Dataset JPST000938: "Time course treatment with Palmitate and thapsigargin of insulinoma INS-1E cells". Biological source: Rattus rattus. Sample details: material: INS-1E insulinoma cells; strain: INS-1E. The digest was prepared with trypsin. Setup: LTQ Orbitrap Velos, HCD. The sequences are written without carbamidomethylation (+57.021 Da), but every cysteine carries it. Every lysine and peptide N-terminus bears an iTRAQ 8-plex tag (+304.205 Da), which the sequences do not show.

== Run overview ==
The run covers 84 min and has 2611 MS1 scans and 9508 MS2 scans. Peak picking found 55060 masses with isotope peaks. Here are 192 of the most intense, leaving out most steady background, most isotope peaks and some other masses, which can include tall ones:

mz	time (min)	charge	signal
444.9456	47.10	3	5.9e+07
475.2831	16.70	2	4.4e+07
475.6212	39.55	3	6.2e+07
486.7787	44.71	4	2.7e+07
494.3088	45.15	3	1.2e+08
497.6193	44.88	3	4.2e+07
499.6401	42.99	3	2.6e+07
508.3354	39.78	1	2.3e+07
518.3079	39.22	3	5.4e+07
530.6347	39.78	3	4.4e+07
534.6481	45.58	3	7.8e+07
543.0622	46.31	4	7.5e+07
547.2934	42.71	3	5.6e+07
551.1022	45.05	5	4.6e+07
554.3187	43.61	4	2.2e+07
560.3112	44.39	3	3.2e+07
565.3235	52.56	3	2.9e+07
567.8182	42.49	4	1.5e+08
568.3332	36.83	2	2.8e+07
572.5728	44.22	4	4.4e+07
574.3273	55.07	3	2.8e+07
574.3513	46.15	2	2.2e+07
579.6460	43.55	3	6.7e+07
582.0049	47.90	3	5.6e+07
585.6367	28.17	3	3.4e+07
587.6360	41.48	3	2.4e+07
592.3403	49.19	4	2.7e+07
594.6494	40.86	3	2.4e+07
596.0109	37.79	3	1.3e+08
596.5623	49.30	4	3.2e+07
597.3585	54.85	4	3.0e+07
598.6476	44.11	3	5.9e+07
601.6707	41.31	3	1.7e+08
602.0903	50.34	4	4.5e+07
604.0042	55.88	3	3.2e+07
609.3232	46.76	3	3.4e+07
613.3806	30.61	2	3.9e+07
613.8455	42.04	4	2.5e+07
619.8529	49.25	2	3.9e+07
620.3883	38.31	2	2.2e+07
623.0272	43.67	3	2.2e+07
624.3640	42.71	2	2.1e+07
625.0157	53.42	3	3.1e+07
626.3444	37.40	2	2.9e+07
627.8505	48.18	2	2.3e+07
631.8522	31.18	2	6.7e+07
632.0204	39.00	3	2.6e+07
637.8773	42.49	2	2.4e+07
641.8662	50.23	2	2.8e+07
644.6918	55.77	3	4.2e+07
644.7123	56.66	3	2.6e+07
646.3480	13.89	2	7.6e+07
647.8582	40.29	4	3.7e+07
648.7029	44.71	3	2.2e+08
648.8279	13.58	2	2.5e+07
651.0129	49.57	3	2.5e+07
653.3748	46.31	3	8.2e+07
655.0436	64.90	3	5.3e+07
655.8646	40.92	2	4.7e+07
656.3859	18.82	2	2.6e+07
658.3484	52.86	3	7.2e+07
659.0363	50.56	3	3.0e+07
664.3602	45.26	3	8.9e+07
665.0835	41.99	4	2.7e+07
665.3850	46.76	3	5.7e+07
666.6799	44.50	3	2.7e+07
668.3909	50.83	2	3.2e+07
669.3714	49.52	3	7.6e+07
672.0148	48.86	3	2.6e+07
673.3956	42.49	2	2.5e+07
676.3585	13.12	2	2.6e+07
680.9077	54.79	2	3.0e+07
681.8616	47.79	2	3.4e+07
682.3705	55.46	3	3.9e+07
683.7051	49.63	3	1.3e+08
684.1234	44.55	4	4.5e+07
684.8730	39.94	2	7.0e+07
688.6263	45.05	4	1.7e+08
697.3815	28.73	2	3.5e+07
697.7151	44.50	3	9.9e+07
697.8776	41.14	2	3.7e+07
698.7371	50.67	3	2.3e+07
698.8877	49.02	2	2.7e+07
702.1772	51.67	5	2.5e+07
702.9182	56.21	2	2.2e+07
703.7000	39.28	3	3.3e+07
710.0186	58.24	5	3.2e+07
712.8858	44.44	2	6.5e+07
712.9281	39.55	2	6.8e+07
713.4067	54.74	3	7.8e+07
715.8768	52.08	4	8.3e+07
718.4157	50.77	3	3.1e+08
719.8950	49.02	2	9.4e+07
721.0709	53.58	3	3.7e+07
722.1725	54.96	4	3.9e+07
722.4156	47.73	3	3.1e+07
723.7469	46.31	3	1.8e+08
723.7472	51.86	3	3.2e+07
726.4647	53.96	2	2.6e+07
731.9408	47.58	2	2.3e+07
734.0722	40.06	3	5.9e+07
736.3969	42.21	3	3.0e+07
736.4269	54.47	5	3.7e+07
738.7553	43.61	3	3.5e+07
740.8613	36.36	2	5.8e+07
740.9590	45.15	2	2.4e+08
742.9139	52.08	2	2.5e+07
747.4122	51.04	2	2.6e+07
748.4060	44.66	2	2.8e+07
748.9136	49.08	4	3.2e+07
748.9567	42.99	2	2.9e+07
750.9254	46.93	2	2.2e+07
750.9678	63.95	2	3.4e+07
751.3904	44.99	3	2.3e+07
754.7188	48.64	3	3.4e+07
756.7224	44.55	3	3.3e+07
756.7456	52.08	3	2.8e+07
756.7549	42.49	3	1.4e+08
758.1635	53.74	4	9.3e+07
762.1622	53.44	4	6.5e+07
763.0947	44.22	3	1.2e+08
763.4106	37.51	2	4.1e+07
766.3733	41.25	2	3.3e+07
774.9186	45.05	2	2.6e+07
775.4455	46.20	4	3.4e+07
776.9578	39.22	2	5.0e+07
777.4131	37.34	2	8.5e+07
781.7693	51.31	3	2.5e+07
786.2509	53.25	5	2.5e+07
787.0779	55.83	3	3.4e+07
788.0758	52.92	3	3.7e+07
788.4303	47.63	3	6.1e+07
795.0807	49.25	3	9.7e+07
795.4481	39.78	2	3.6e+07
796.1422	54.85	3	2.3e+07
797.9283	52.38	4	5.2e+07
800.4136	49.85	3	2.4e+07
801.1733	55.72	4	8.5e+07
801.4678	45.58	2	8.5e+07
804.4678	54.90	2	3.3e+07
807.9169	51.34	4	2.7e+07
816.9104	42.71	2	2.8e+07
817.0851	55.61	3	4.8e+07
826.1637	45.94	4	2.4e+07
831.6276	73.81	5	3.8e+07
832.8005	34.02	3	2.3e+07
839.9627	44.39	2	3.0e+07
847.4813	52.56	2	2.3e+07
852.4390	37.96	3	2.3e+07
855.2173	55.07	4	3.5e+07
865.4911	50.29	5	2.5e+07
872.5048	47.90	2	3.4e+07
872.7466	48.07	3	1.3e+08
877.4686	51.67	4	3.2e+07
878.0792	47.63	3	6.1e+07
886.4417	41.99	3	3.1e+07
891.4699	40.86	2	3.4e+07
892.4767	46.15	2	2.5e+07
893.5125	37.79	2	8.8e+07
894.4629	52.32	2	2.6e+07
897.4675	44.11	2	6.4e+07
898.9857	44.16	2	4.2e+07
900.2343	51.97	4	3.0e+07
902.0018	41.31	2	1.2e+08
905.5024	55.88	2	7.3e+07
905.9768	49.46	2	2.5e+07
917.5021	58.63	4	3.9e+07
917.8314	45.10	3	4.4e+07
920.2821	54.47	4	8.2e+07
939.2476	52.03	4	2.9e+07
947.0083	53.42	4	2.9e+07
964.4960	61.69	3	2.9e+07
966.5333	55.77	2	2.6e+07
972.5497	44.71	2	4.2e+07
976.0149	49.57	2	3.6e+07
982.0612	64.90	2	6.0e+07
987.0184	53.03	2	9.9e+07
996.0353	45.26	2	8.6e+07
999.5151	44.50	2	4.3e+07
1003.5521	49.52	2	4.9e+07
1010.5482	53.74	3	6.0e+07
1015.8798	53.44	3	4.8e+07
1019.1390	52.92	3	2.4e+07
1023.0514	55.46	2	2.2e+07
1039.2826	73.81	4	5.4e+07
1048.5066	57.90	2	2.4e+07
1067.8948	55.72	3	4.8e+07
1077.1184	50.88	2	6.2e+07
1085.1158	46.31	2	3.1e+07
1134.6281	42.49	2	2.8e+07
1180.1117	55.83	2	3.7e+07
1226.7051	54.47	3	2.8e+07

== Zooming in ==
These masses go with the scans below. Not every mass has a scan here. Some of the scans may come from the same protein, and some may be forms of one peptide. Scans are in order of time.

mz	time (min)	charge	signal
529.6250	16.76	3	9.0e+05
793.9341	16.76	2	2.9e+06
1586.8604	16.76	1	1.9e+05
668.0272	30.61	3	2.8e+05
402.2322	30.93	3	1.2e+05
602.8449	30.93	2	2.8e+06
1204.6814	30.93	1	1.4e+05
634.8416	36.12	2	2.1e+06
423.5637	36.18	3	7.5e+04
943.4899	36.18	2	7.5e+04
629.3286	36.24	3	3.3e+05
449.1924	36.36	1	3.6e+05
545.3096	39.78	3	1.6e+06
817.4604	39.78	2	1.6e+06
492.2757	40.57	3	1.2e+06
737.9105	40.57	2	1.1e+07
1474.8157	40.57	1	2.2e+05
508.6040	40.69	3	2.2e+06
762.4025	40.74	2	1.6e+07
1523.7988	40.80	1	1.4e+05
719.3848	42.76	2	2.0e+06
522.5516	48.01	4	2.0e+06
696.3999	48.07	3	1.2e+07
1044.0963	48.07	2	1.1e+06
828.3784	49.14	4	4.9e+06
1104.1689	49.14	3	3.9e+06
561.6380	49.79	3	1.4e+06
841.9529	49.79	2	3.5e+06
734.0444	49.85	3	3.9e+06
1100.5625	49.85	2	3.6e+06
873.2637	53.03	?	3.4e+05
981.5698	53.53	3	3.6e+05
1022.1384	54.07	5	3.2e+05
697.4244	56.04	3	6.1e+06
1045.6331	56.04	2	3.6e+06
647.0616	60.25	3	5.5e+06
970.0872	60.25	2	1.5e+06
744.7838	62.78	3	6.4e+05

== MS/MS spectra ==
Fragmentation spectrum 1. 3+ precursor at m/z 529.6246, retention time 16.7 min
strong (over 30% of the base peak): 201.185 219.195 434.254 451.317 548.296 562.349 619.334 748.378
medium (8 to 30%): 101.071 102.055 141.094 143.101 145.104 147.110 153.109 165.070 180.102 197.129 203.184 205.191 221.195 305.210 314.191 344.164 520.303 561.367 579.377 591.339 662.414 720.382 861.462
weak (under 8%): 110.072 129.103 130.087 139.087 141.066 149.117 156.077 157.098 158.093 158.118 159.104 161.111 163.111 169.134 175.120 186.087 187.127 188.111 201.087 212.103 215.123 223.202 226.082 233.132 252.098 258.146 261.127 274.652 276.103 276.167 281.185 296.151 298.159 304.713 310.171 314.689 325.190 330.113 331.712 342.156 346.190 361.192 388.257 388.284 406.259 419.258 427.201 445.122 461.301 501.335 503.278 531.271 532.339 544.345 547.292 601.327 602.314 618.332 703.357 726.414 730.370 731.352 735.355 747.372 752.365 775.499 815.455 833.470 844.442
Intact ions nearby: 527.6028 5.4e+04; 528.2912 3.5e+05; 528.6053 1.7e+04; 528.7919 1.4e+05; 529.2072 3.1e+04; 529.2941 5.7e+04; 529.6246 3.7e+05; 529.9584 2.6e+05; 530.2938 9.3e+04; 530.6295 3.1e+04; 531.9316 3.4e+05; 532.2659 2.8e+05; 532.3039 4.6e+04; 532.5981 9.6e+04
Possible peptides:
#1 ENAELM(ox)QK, 99%
From: MIA SH3 domain ER export factor 3 (Mia3, A0ABK0LMS4, Rattus norvegicus)
Fragment matches:
- imm. Q, 101.071
- imm. E, 102.055
- internal-NA-CO, 158.093
- internal-NA, 186.087
- internal-AE, 201.087
- internal-LM(ox)-CO, 233.132
- internal-LM(ox), 261.127
- internal-M(ox)Q, 276.103
- whole tag, 305.210
- a1, 406.259
- b1, 434.254
- y1, 451.317
- b2-NH3, 531.271
- b2, 548.296
- y2-H2O, 561.367
- y2-NH3, 562.349
- y2, 579.377
- a3, 591.339
- b3-H2O, 601.327
- b3-NH3, 602.314
- b3, 619.334
- y3-CH4SO, 662.414
- a4, 720.382
- y3, 726.414
- b4-H2O, 730.370
- b4-NH3, 731.352
- b4, 748.378
- y4-CH4SO, 775.499
- a5, 833.470
- b5-NH3, 844.442
- b5, 861.462

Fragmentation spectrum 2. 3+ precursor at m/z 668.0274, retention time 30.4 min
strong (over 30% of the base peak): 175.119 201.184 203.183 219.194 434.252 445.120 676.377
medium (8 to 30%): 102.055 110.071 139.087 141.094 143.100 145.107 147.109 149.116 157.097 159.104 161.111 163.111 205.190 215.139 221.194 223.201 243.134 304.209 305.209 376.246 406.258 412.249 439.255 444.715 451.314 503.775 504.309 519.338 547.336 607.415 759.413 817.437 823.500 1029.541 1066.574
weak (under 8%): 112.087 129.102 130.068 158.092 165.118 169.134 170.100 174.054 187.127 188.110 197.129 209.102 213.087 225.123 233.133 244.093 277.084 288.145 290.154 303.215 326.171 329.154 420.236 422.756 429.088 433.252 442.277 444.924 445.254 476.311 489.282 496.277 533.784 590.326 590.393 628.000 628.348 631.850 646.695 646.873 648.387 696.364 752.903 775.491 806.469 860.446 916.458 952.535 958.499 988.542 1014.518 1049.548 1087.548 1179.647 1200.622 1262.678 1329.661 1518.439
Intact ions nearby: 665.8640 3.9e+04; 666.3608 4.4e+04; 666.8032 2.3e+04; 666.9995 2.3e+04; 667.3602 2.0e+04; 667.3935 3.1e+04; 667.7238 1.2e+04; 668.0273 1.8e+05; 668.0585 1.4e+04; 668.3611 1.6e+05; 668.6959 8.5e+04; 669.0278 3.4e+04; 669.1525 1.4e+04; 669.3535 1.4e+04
Possible peptides:
#1 EIEM(ox)INESEKR, 99%
From: Phosphatidylinositol 3-kinase catalytic subunit type 3 (Pik3c3, O88763, Rattus norvegicus)
Fragment matches:
- imm. E, 102.055
- imm. R-NH3, 112.087
- y1-NH3, 158.092
- y1, 175.119
- y2²⁺, 304.209
- whole tag, 305.209
- a1, 406.258
- y4²⁺, 412.249
- b1, 434.252
- a2, 519.338
- y6²⁺, 533.784
- b2, 547.336
- y7²⁺, 590.326
- y2-NH3, 590.393
- y2, 607.415
- parent-CH4SO³⁺, 646.695
- a3, 648.387
- b3, 676.377
- b4-CH4SO, 759.413
- y4-NH3, 806.469
- y4, 823.500
- y5, 952.535
- y6-NH3, 1049.548
- y6, 1066.574
- y7, 1179.647
- y8-CH4SO, 1262.678

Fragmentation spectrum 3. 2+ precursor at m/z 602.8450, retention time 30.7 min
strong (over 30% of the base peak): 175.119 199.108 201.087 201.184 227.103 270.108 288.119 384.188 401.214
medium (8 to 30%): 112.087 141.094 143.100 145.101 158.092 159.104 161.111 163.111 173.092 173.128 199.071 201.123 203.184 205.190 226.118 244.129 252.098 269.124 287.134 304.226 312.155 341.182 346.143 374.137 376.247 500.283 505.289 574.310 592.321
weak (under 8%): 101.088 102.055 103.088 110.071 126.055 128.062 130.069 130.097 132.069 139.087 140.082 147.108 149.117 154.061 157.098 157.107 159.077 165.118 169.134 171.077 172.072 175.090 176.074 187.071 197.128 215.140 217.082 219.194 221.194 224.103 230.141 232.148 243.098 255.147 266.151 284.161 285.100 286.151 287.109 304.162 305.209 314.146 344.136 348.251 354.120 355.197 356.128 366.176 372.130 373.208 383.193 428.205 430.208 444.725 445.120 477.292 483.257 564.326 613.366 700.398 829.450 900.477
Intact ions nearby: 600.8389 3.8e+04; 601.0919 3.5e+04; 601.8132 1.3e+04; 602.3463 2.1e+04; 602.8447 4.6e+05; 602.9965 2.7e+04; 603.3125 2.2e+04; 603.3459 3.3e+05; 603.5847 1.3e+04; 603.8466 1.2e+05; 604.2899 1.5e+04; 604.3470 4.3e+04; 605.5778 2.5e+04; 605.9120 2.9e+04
Possible peptides:
#1 AESIVPER, 99%
From: Diphosphomevalonate decarboxylase (Mvd, Q62967, Rattus norvegicus)
Fragment matches:
- imm. E, 102.055
- imm. R-NH3, 112.087
- y1-H2O, 157.107
- y1-NH3, 158.092
- y1, 175.119
- y2-H2O, 286.151
- y2-NH3, 287.134
- y2, 304.162
- whole tag, 305.209
- a1, 348.251
- b1, 376.247
- y3-NH3, 384.188
- y3, 401.214
- a2, 477.292
- y4-NH3, 483.257
- y4, 500.283
- b2, 505.289
- a3, 564.326
- b3-H2O, 574.310
- b3, 592.321
- y5, 613.366
- y6, 700.398

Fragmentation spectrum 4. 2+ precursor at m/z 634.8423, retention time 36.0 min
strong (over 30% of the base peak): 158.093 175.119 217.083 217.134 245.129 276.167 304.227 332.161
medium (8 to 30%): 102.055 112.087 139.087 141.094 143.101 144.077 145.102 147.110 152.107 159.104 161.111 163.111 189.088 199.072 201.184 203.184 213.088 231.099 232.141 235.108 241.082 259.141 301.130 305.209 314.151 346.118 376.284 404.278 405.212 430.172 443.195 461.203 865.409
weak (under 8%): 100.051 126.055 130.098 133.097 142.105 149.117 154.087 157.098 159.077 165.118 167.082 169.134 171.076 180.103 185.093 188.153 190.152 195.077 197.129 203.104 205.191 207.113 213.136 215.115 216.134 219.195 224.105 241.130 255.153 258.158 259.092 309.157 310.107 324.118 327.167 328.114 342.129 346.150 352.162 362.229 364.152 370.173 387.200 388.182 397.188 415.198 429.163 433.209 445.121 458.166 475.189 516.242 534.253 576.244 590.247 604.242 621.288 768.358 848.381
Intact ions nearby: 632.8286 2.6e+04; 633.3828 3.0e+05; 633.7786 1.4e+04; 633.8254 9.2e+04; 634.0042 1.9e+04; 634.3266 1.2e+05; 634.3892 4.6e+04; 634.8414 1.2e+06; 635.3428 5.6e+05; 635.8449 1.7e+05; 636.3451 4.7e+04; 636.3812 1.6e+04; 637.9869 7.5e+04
Possible peptides:
#1 VPFSEETR, 99%
From: Phosphatidylinositol 4-kinase type 2-beta (Pi4k2b, Q5XIL2, Rattus norvegicus)
Fragment matches:
- imm. E, 102.055
- imm. R-NH3, 112.087
- y1-NH3, 158.093
- y1, 175.119
- y2-H2O, 258.158
- y2-NH3, 259.141
- y2, 276.167
- whole tag, 305.209
- internal-PFS-H2O, 314.151
- internal-PFS, 332.161
- internal-FSE, 364.152
- a1, 376.284
- y3-H2O, 387.200
- y3-NH3, 388.182
- b1, 404.278
- y3, 405.212
- y7²⁺, 433.209
- internal-PFSE, 461.203
- y4-H2O, 516.242
- y4, 534.253
- internal-PFSEE, 590.247
- y5, 621.288
- y6, 768.358
- y7-NH3, 848.381
- y7, 865.409

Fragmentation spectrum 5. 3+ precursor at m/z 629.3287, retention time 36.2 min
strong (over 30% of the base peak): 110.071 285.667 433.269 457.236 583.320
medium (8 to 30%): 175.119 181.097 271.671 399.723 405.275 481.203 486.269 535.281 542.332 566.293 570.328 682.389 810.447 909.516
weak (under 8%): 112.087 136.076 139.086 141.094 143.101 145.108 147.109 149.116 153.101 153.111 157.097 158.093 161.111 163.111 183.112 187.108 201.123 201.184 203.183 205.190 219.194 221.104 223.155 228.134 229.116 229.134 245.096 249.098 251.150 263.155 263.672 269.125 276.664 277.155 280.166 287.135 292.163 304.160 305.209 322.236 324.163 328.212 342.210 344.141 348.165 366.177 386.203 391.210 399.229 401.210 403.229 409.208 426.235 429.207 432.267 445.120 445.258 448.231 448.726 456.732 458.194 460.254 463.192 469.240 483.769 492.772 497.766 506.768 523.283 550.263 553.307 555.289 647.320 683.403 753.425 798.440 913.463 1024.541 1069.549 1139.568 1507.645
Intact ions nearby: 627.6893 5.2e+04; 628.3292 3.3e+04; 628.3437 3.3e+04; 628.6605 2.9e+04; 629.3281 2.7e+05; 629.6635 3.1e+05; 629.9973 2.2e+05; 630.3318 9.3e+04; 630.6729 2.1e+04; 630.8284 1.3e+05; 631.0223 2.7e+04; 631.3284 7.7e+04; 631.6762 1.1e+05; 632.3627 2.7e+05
Possible peptides:
#1 QHLDDVGAVPM(ox)VER, 99%
From: KAT8 regulatory NSL complex subunit 1 (Kansl1, A0A8I6AJF7, Rattus norvegicus)
Fragment matches:
- imm. H, 110.071
- imm. R-NH3, 112.087
- internal-VG, 157.097
- y1-NH3, 158.093
- y1, 175.119
- internal-LD-CO, 201.123
- internal-HL-CO, 223.155
- internal-VGA, 228.134
- internal-LD, 229.116
- internal-PM(ox), 245.096
- internal-HL, 251.150
- b2-H2O²⁺, 276.664
- b2-NH3²⁺, 277.155
- b2²⁺, 285.667
- y2-NH3, 287.135
- y5-CH4SO²⁺, 292.163
- y2, 304.160
- whole tag, 305.209
- y5²⁺, 324.163
- b3²⁺, 342.210
- internal-LDD, 344.141
- internal-HLD, 366.177
- y3-NH3, 386.203
- b4-NH3²⁺, 391.210
- b4²⁺, 399.723
- y3, 403.229
- a1, 405.275
- y7²⁺, 409.208
- y8-NH3²⁺, 429.207
- b1, 433.269
- b5-H2O²⁺, 448.231
- b5-NH3²⁺, 448.726
- b5²⁺, 457.236
- internal-HLDD, 481.203
- y4-CH4SO, 486.269
- b6-H2O²⁺, 497.766
- b6²⁺, 506.768
- b7²⁺, 535.281
- a2, 542.332
- y4, 550.263
- b2-NH3, 553.307
- b2, 570.328
- y5-CH4SO, 583.320
- y5, 647.320
- y6-CH4SO, 682.389
- b3, 683.403
- y7-CH4SO, 753.425
- b4, 798.440
- y8-CH4SO, 810.447
- y9-CH4SO, 909.516
- b5, 913.463
- y10-CH4SO, 1024.541
- b7, 1069.549
- y11-CH4SO, 1139.568

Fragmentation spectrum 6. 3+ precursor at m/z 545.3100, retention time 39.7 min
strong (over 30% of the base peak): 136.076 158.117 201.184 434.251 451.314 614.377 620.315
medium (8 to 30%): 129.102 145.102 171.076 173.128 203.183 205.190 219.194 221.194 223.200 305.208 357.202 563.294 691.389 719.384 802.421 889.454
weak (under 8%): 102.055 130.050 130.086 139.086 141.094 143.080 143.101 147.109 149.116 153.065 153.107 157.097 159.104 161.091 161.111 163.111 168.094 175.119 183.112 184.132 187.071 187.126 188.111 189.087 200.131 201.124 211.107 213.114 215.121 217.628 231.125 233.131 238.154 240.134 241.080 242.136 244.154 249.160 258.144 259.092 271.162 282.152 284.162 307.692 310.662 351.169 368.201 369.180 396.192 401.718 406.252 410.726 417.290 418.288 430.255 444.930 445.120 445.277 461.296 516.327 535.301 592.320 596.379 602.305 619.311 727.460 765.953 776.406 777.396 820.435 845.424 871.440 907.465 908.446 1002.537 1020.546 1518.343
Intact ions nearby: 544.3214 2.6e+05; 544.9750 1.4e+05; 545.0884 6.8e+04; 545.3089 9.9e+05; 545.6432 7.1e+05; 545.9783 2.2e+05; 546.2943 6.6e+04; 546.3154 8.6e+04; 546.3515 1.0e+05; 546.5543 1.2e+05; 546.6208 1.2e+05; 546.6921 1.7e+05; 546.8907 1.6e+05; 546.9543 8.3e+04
Possible peptides:
#1 EEGVTSLYK, 99%
From: Mitochondrial carnitine/acylcarnitine carrier protein (Slc25a20, P97521, Rattus norvegicus)
Fragment matches:
- imm. E, 102.055
- internal-GV-CO, 129.102
- imm. Y, 136.076
- internal-GV, 157.097
- internal-TS-CO, 161.091
- internal-TS-H2O, 171.076
- internal-VT-CO, 173.128
- internal-VT-H2O, 183.112
- internal-EG, 187.071
- internal-TS, 189.087
- internal-VT, 201.124
- internal-GVT-H2O, 240.134
- internal-GVT, 258.144
- whole tag, 305.208
- y2²⁺, 307.692
- a1, 406.252
- b1, 434.251
- y1, 451.314
- a2, 535.301
- b2, 563.294
- a3, 592.320
- b3-H2O, 602.305
- y2, 614.377
- b3, 620.315
- a4, 691.389
- b4, 719.384
- y3, 727.460
- b5-H2O, 802.421
- b5, 820.435
- b6-H2O, 889.454
- b6, 907.465
- b7-H2O, 1002.537
- b7, 1020.546

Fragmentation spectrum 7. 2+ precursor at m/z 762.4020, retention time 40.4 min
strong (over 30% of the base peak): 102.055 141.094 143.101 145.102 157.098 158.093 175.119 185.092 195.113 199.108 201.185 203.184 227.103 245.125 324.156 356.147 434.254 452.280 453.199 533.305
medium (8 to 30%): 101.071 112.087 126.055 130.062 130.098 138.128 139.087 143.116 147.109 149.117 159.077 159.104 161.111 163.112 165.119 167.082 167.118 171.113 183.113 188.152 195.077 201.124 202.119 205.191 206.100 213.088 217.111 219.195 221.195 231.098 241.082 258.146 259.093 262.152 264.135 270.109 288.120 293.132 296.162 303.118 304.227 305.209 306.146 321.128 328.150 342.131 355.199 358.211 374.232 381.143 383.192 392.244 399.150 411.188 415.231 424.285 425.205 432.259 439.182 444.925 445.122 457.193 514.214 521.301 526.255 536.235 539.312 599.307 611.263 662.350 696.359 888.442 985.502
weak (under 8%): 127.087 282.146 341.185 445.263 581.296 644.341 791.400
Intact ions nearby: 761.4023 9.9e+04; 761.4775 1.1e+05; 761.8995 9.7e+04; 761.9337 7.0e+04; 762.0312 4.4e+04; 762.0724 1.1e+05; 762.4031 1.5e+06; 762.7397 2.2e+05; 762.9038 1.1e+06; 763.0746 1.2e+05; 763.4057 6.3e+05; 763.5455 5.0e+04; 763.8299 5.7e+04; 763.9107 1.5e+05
Possible peptides:
#1 FSPPEETGLSR, 99%
From: MIA SH3 domain ER export factor 3 (Mia3, A0ABK0LMS4, Rattus norvegicus)
Fragment matches:
- imm. E, 102.055
- imm. R-NH3, 112.087
- y1-NH3, 158.093
- y1, 175.119
- y2-NH3, 245.125
- y5-H2O²⁺, 258.146
- y2, 262.152
- internal-SPP-H2O, 264.135
- internal-ETG-H2O, 270.109
- internal-SPP, 282.146
- internal-ETG, 288.120
- whole tag, 305.209
- internal-PPE-H2O, 306.146
- internal-PPE, 324.156
- internal-PEE, 356.147
- y3-NH3, 358.211
- internal-SPPE, 411.188
- y4-NH3, 415.231
- a1, 424.285
- y4, 432.259
- b1, 452.280
- internal-PPEE, 453.199
- internal-PEET, 457.193
- internal-PEETG, 514.214
- b2-H2O, 521.301
- y5, 533.305
- b2, 539.312
- internal-PPEETG, 611.263
- y6-H2O, 644.341
- y6, 662.350
- y7, 791.400
- y8, 888.442
- y9, 985.502

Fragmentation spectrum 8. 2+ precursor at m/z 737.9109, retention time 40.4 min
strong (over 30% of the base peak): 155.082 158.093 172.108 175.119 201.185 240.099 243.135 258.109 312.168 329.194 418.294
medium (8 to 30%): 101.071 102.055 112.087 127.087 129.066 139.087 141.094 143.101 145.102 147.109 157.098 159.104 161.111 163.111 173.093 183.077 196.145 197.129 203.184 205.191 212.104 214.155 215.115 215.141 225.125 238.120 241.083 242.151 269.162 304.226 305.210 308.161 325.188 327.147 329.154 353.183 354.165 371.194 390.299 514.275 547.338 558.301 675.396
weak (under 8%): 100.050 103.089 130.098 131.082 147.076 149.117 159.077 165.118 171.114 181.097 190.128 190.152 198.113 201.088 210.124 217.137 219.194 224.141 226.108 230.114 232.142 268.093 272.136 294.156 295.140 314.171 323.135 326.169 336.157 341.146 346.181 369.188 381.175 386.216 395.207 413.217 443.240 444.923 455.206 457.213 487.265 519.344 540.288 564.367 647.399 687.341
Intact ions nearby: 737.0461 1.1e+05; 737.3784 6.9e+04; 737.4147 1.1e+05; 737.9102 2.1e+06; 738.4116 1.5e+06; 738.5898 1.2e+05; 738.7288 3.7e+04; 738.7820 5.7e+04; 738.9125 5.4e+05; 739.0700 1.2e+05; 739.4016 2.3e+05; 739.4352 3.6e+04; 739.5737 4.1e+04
Possible peptides:
#1 IEQIEAGTPGR, 99%
From: Thioredoxin reductase 1, cytoplasmic (Txnrd1, O89049, Rattus norvegicus)
Fragment matches:
- imm. Q, 101.071
- imm. E, 102.055
- imm. R-NH3, 112.087
- y1-NH3, 158.093
- y1, 175.119
- internal-AGT-H2O, 212.104
- y2-NH3, 215.115
- internal-AGT, 230.114
- y2, 232.142
- internal-EAG-H2O, 240.099
- internal-EAG, 258.109
- whole tag, 305.210
- y3-NH3, 312.168
- internal-IEA, 314.171
- y3, 329.194
- internal-EQI-H2O, 353.183
- internal-EQI, 371.194
- a1, 390.299
- y4-NH3, 413.217
- b1, 418.294
- y5, 487.265
- a2, 519.344
- y6-H2O, 540.288
- b2, 547.338
- y6, 558.301
- a3, 647.399
- b3, 675.396
- y7, 687.341

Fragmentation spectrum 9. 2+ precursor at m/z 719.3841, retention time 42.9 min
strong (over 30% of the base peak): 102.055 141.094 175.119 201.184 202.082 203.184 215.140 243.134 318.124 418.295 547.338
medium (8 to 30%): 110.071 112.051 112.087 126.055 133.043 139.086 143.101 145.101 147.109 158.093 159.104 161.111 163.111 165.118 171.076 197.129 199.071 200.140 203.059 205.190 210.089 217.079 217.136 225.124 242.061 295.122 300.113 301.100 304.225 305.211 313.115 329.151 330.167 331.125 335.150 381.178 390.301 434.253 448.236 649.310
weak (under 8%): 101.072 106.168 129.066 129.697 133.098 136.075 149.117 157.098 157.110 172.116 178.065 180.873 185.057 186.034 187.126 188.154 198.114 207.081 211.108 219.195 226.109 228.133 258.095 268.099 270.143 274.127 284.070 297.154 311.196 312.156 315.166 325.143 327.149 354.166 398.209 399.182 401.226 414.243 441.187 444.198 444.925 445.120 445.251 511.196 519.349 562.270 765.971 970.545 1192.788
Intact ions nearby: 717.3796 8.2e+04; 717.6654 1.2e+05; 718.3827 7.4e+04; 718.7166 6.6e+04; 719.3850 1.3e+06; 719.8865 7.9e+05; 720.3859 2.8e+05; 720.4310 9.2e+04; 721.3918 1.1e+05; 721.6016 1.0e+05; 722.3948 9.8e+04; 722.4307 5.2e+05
Possible peptides:
#1 LEIESNICR, 99%
From: A-kinase anchor protein 10, mitochondrial (Akap10, A0A8I6ABZ8, Rattus norvegicus)
Fragment matches:
- imm. E, 102.055
- imm. R-NH3, 112.087
- imm. C(cam), 133.043
- y1-H2O, 157.110
- y1-NH3, 158.093
- y1, 175.119
- whole tag, 305.211
- y2-NH3, 318.124
- y2, 335.150
- a1, 390.301
- b1, 418.295
- y3, 448.236
- a2, 519.349
- b2, 547.338
- y4, 562.270
- y5, 649.310

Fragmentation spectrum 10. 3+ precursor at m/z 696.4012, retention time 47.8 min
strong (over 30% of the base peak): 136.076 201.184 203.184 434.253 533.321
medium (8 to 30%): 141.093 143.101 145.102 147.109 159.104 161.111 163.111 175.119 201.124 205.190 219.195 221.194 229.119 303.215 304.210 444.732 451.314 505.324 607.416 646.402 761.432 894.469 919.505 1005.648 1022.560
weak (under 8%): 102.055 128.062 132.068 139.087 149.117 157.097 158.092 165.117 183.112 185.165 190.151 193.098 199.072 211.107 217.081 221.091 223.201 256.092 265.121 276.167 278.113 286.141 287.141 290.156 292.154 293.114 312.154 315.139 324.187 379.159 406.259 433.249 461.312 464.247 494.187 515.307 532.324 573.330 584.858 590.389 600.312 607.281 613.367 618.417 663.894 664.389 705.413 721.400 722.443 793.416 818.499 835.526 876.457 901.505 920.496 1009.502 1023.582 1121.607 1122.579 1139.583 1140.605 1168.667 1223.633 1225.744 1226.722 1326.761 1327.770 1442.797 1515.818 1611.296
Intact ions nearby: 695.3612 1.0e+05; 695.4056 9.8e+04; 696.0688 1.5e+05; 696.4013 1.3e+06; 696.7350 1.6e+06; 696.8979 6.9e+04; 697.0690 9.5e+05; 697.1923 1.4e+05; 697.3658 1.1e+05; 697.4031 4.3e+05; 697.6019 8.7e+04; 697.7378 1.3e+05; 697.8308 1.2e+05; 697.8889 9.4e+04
Possible peptides:
#1 EVIDTGYGILDRK, 99%
From: Protein canopy homolog 3 (Cnpy3, G3V828, Rattus norvegicus)
Fragment matches:
- imm. E, 102.055
- imm. Y, 136.076
- internal-GYG, 278.113
- y2²⁺, 304.210
- internal-TGYG, 379.159
- a1, 406.259
- b1, 434.253
- y1, 451.314
- a2, 505.324
- b2-H2O, 515.307
- b2, 533.321
- y7²⁺, 584.858
- y2-NH3, 590.389
- y2, 607.416
- y8²⁺, 613.367
- a3, 618.417
- b3, 646.402
- y9²⁺, 663.894
- y9²⁺ 13C, 664.389
- y3-NH3, 705.413
- y10²⁺, 721.400
- y3, 722.443
- b4, 761.432
- y4-NH3, 818.499
- y4, 835.526
- b6-H2O, 901.505
- b6, 919.505
- b6 13C, 920.496
- y6, 1005.648
- b8, 1139.583
- b8 13C, 1140.605
- y9, 1326.761
- y9 13C, 1327.770

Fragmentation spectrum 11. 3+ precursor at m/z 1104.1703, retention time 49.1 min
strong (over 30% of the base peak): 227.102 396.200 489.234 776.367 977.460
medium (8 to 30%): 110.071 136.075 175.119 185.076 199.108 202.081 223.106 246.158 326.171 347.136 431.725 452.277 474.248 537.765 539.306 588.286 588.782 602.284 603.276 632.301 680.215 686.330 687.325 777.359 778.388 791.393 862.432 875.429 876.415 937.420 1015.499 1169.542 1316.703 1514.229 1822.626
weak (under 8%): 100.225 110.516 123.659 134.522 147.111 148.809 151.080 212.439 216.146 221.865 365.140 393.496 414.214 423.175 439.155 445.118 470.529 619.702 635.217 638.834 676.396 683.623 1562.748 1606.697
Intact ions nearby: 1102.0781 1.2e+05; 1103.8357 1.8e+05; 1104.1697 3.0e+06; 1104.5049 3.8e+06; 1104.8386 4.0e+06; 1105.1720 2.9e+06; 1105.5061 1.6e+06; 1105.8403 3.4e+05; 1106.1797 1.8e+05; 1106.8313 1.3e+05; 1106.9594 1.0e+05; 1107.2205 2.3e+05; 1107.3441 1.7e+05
Possible peptides:
#1 FSHDADPEVSYNSIFAM(ox)GM(ox)VGSGTNNAR, 99%
From: 26S proteasome non-ATPase regulatory subunit 2 (Psmd2, Q4FZT9, Rattus norvegicus)
Fragment matches:
- imm. H, 110.071
- imm. Y, 136.075
- y1, 175.119
- internal-PE-CO, 199.108
- internal-NS, 202.081
- internal-PE, 227.102
- y2, 246.158
- internal-PEV, 326.171
- internal-SYN-H2O, 347.136
- internal-SYN, 365.140
- b4²⁺, 396.200
- internal-FAM(ox)G, 423.175
- b5²⁺, 431.725
- internal-HDAD, 439.155
- b1, 452.277
- y4, 474.248
- b6²⁺, 489.234
- b7²⁺, 537.765
- b2, 539.306
- b8²⁺, 602.284
- y6, 632.301
- b3, 676.396
- b10-H2O²⁺, 686.330
- y8, 776.367
- y8 13C, 777.359
- b4, 791.393
- b5, 862.432
- y9, 875.429
- b6, 977.460
- y11-CH4SO, 1015.499

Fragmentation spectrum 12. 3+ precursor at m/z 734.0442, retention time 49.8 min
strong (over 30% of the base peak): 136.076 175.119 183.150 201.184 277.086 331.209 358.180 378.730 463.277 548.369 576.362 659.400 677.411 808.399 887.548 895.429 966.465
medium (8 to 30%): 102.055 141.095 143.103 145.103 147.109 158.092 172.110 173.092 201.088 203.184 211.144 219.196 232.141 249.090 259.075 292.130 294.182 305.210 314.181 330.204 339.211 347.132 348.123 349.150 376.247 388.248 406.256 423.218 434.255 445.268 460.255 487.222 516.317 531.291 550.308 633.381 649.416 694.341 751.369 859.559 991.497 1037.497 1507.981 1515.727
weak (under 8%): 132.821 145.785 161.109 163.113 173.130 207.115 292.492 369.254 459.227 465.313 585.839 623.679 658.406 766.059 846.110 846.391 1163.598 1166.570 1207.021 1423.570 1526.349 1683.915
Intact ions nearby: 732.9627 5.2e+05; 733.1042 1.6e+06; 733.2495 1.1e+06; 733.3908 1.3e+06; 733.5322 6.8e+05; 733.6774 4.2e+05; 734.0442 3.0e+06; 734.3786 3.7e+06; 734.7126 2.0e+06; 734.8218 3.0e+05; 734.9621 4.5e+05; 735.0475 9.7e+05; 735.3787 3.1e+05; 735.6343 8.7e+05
Possible peptides:
#1 TGLTPLM(ox)EAASGGYAEVGR, 99%
From: K Homology domain-containing protein (Ankhd1, A0ABK0LAD1, Rattus norvegicus)
Fragment matches:
- imm. E, 102.055
- imm. Y, 136.076
- y1-NH3, 158.092
- internal-EA-CO, 173.092
- y1, 175.119
- internal-PL-CO, 183.150
- internal-EA, 201.088
- internal-PL, 211.144
- y2, 232.141
- internal-M(ox)E-CO, 249.090
- internal-M(ox)E-H2O, 259.075
- internal-M(ox)E, 277.086
- internal-GYA, 292.130
- whole tag, 305.210
- y3-NH3, 314.181
- y3, 331.209
- internal-M(ox)EA, 348.123
- internal-GGYA, 349.150
- internal-PLM(ox), 358.180
- b1, 406.256
- b2-H2O, 445.268
- internal-TPLM(ox), 459.227
- y4, 460.255
- b2, 463.277
- internal-PLM(ox)E, 487.222
- y5, 531.291
- a3, 548.369
- b3, 576.362
- a4, 649.416
- b4-H2O, 659.400
- b4, 677.411
- y6, 694.341
- y7, 751.369
- y8, 808.399
- a6, 859.559
- b6, 887.548
- y9, 895.429
- y10, 966.465
- y11, 1037.497
- b8, 1163.598
- y12, 1166.570

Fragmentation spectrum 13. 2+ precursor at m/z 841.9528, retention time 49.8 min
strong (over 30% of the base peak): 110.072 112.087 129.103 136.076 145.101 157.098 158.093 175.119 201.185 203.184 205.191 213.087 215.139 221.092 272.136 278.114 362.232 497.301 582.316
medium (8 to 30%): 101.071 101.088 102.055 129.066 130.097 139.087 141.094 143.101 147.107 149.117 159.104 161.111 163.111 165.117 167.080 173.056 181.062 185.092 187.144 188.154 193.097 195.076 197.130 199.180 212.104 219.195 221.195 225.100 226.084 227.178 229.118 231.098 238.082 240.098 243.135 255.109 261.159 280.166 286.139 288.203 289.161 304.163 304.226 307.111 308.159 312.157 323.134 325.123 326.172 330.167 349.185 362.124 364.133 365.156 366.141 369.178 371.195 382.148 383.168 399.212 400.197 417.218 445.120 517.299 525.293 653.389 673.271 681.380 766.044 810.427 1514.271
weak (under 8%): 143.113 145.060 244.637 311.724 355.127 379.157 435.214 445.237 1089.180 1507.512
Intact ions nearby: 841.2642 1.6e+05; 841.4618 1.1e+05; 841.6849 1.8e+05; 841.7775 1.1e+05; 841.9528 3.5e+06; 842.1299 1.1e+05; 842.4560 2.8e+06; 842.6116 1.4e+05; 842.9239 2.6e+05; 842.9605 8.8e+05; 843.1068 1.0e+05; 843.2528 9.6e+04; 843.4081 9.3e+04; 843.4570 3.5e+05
Possible peptides:
#1 GYGVETLLEQNR, 99%
From: Constitutive coactivator of peroxisome proliferator-activated receptor gamma (Fam120b, A0A0G2K8J8, Rattus norvegicus)
Fragment matches:
- imm. Q, 101.071
- imm. E, 102.055
- imm. R-NH3, 112.087
- imm. Y, 136.076
- y1-NH3, 158.093
- y1, 175.119
- y2-NH3, 272.136
- internal-GVE, 286.139
- y2, 289.161
- internal-VET-H2O, 312.157
- internal-VET, 330.167
- b1, 362.232
- internal-LEQ, 371.195
- y3-H2O, 399.212
- y3-NH3, 400.197
- y3, 417.218
- a2, 497.301
- b2, 525.293
- b3, 582.316
- a4, 653.389
- b4, 681.380
- b5, 810.427

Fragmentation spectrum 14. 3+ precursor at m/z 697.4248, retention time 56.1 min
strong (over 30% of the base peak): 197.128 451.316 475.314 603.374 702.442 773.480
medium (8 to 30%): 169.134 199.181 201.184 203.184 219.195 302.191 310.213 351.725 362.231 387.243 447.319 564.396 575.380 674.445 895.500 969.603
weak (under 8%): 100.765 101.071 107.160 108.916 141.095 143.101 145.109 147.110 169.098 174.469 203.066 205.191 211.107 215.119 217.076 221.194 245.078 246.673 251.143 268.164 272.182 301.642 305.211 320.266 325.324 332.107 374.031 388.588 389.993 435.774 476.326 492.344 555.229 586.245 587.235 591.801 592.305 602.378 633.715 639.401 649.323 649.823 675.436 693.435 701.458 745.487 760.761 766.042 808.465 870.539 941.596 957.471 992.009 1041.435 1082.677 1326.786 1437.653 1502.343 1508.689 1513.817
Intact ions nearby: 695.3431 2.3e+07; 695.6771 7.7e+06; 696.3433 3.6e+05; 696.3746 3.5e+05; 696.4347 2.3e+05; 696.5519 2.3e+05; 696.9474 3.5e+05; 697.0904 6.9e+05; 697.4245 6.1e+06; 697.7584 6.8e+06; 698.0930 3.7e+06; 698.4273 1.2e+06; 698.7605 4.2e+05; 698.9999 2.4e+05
Possible peptides:
#1 GLQVAPVLLSDELK, 99%
From: Diphosphomevalonate decarboxylase (Mvd, Q62967, Rattus norvegicus)
Fragment matches:
- imm. Q, 101.071
- internal-AP, 169.098
- internal-PV-CO, 169.134
- internal-PV, 197.128
- internal-SD, 203.066
- internal-DE, 245.078
- internal-VAP, 268.164
- whole tag, 305.211
- internal-PVL, 310.213
- internal-SDE, 332.107
- b1, 362.231
- a2, 447.319
- y1, 451.316
- b2, 475.314
- y2, 564.396
- a3, 575.380
- b3, 603.374
- a4, 674.445
- y3-H2O, 675.436
- y3, 693.435
- b4, 702.442
- a5, 745.487
- b5, 773.480
- y4, 808.465
- b6, 870.539
- y5, 895.500
- a7, 941.596
- b7, 969.603
- b8, 1082.677

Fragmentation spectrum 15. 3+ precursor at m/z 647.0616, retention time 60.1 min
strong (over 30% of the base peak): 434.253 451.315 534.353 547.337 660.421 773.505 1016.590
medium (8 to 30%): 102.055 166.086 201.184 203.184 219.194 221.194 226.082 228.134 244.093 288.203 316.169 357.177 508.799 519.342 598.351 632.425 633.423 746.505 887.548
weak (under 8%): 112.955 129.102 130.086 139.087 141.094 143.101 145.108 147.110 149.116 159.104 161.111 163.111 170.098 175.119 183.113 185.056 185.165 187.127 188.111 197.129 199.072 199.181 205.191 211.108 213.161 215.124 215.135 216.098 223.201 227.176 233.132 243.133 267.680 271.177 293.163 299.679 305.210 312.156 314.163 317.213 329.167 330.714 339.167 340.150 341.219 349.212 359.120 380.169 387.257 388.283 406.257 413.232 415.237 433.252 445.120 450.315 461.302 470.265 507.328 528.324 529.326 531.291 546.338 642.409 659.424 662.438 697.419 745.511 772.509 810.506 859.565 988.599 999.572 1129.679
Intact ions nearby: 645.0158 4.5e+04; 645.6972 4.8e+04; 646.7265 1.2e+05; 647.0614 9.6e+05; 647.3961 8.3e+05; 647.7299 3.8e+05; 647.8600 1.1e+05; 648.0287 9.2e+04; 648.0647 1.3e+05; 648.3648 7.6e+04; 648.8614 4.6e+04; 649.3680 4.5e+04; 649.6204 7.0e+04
Possible peptides:
#1 ELIINEILVM(ox)K, 99%
From: Serine/threonine-protein kinase PAK 2 (Pak2, Q64303, Rattus norvegicus)
Fragment matches:
- imm. E, 102.055
- internal-LV-CO, 185.165
- internal-LI-CO, 199.181
- internal-LV, 213.161
- internal-EI-CO, 215.135
- internal-NE-CO, 216.098
- internal-NE-H2O, 226.082
- internal-LI, 227.176
- internal-IN, 228.134
- internal-EI, 243.133
- internal-NE, 244.093
- y2-CH4SO²⁺, 267.680
- y2²⁺, 299.679
- whole tag, 305.210
- y3-CH4SO²⁺, 317.213
- internal-INE-H2O, 339.167
- internal-IIN, 341.219
- y3²⁺, 349.212
- internal-INE, 357.177
- a1, 406.257
- b1, 434.253
- y1, 451.315
- internal-IINE, 470.265
- a2, 519.342
- b2-H2O, 529.326
- y2-CH4SO, 534.353
- b2, 547.337
- y2, 598.351
- a3, 632.425
- y3-CH4SO, 633.423
- b3-H2O, 642.409
- b3, 660.421
- y3, 697.419
- a4, 745.511
- y4-CH4SO, 746.505
- b4, 773.505
- y4, 810.506
- a5, 859.565
- b5, 887.548
- a6, 988.599
- b6-NH3, 999.572
- b6, 1016.590
- b7, 1129.679

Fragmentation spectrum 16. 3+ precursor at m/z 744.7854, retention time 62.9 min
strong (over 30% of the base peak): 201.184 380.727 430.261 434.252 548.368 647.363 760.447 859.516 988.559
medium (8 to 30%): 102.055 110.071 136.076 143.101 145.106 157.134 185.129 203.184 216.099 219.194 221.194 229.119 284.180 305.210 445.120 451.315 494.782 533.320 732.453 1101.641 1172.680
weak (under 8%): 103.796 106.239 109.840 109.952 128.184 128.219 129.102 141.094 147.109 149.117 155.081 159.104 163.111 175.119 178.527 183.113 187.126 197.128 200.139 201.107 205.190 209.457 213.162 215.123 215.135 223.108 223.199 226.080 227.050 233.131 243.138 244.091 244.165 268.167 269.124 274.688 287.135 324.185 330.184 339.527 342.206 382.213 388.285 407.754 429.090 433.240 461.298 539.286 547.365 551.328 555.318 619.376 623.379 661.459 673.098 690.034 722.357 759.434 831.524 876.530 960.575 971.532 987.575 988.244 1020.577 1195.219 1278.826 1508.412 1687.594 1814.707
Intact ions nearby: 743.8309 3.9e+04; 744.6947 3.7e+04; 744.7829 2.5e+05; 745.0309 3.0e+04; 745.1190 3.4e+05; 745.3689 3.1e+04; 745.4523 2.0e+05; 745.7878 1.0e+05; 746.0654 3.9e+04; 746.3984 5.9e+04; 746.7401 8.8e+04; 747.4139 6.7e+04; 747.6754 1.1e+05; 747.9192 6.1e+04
Possible peptides:
#1 EVNLVELALATNIPK, 99%
From: TAF6-like RNA polymerase II p300/CBP-associated factor-associated factor 65 kDa subunit 6L (Taf6l, A0A9K3Y8B8, Rattus norvegicus)
Fragment matches:
- imm. E, 102.055
- internal-LA-CO, 157.134
- internal-LA, 185.129
- internal-LV, 213.162
- internal-TN, 216.099
- internal-VE, 229.119
- internal-ATN-H2O, 269.124
- y2²⁺, 274.688
- internal-ATN, 287.135
- whole tag, 305.210
- internal-LVE-H2O, 324.185
- internal-LVE, 342.206
- y5-NH3²⁺, 430.261
- b1, 434.252
- y1, 451.315
- b2, 533.320
- y2, 548.368
- a3, 619.376
- b3, 647.363
- y3, 661.459
- a4, 732.453
- b4, 760.447
- a5, 831.524
- b5, 859.516
- y5, 876.530
- a6, 960.575
- b6-NH3, 971.532
- b6, 988.559
- b7, 1101.641
- b8, 1172.680

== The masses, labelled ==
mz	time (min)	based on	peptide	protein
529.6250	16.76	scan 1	ENAELM(ox)QK	Mia3
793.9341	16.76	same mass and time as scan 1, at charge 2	ENAELM(ox)QK	Mia3
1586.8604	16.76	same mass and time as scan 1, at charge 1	ENAELM(ox)QK	Mia3
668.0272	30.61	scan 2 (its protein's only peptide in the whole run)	EIEM(ox)INESEKR	Pik3c3 (rests on one peptide)
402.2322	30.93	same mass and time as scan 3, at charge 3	AESIVPER	Mvd
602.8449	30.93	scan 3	AESIVPER	Mvd
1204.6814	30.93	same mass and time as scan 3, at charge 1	AESIVPER	Mvd
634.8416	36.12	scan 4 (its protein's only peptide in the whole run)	VPFSEETR	Pi4k2b (rests on one peptide)
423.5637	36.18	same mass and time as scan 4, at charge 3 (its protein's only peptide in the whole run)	VPFSEETR	Pi4k2b (rests on one peptide)
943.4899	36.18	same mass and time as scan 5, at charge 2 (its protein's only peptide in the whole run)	QHLDDVGAVPM(ox)VER	Kansl1 (rests on one peptide)
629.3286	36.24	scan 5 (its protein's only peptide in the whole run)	QHLDDVGAVPM(ox)VER	Kansl1 (rests on one peptide)
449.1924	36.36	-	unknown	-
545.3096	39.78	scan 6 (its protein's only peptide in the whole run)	EEGVTSLYK	Slc25a20 (rests on one peptide)
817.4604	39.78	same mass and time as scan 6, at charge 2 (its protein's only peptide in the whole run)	EEGVTSLYK	Slc25a20 (rests on one peptide)
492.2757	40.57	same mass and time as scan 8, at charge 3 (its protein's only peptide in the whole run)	IEQIEAGTPGR	Txnrd1 (rests on one peptide)
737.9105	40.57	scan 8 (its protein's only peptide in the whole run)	IEQIEAGTPGR	Txnrd1 (rests on one peptide)
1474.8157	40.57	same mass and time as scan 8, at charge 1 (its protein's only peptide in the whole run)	IEQIEAGTPGR	Txnrd1 (rests on one peptide)
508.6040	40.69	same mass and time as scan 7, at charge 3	FSPPEETGLSR	Mia3
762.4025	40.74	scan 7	FSPPEETGLSR	Mia3
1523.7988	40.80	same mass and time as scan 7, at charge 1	FSPPEETGLSR	Mia3
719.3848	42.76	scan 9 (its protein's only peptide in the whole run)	LEIESNICR	Akap10 (rests on one peptide)
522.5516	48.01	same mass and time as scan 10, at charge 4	EVIDTGYGILDRK	Cnpy3
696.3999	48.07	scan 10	EVIDTGYGILDRK	Cnpy3
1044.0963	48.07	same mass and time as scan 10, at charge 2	EVIDTGYGILDRK	Cnpy3
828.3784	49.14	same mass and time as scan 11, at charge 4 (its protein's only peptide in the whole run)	FSHDADPEVSYNSIFAM(ox)GM(ox)VGSGTNNAR	Psmd2 (rests on one peptide)
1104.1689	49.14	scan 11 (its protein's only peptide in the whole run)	FSHDADPEVSYNSIFAM(ox)GM(ox)VGSGTNNAR	Psmd2 (rests on one peptide)
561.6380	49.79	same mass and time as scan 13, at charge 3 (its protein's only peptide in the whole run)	GYGVETLLEQNR	Fam120b (rests on one peptide)
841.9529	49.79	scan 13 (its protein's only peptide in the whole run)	GYGVETLLEQNR	Fam120b (rests on one peptide)
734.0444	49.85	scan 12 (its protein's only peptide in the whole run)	TGLTPLM(ox)EAASGGYAEVGR	Ankhd1 (rests on one peptide)
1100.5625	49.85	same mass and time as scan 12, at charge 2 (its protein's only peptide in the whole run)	TGLTPLM(ox)EAASGGYAEVGR	Ankhd1 (rests on one peptide)
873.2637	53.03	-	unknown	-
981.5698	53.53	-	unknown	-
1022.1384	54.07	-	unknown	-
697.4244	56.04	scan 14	GLQVAPVLLSDELK	Mvd
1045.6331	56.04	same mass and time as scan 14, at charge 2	GLQVAPVLLSDELK	Mvd
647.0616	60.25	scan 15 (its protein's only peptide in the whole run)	ELIINEILVM(ox)K	Pak2 (rests on one peptide)
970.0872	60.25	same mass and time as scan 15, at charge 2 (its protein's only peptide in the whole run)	ELIINEILVM(ox)K	Pak2 (rests on one peptide)
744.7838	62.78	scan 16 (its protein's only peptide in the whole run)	EVNLVELALATNIPK	Taf6l (rests on one peptide)

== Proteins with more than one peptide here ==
- Scans 1 and 7: 2 peptides of MIA SH3 domain ER export factor 3 (Mia3, A0ABK0LMS4, Rattus norvegicus). These scans cover residues 613-623 and 1292-1299 of its 1968 residues.
- Scans 3 and 14: 2 peptides of Diphosphomevalonate decarboxylase (Mvd, Q62967, Rattus norvegicus). These scans cover residues 230-237 and 343-356 of its 401 residues.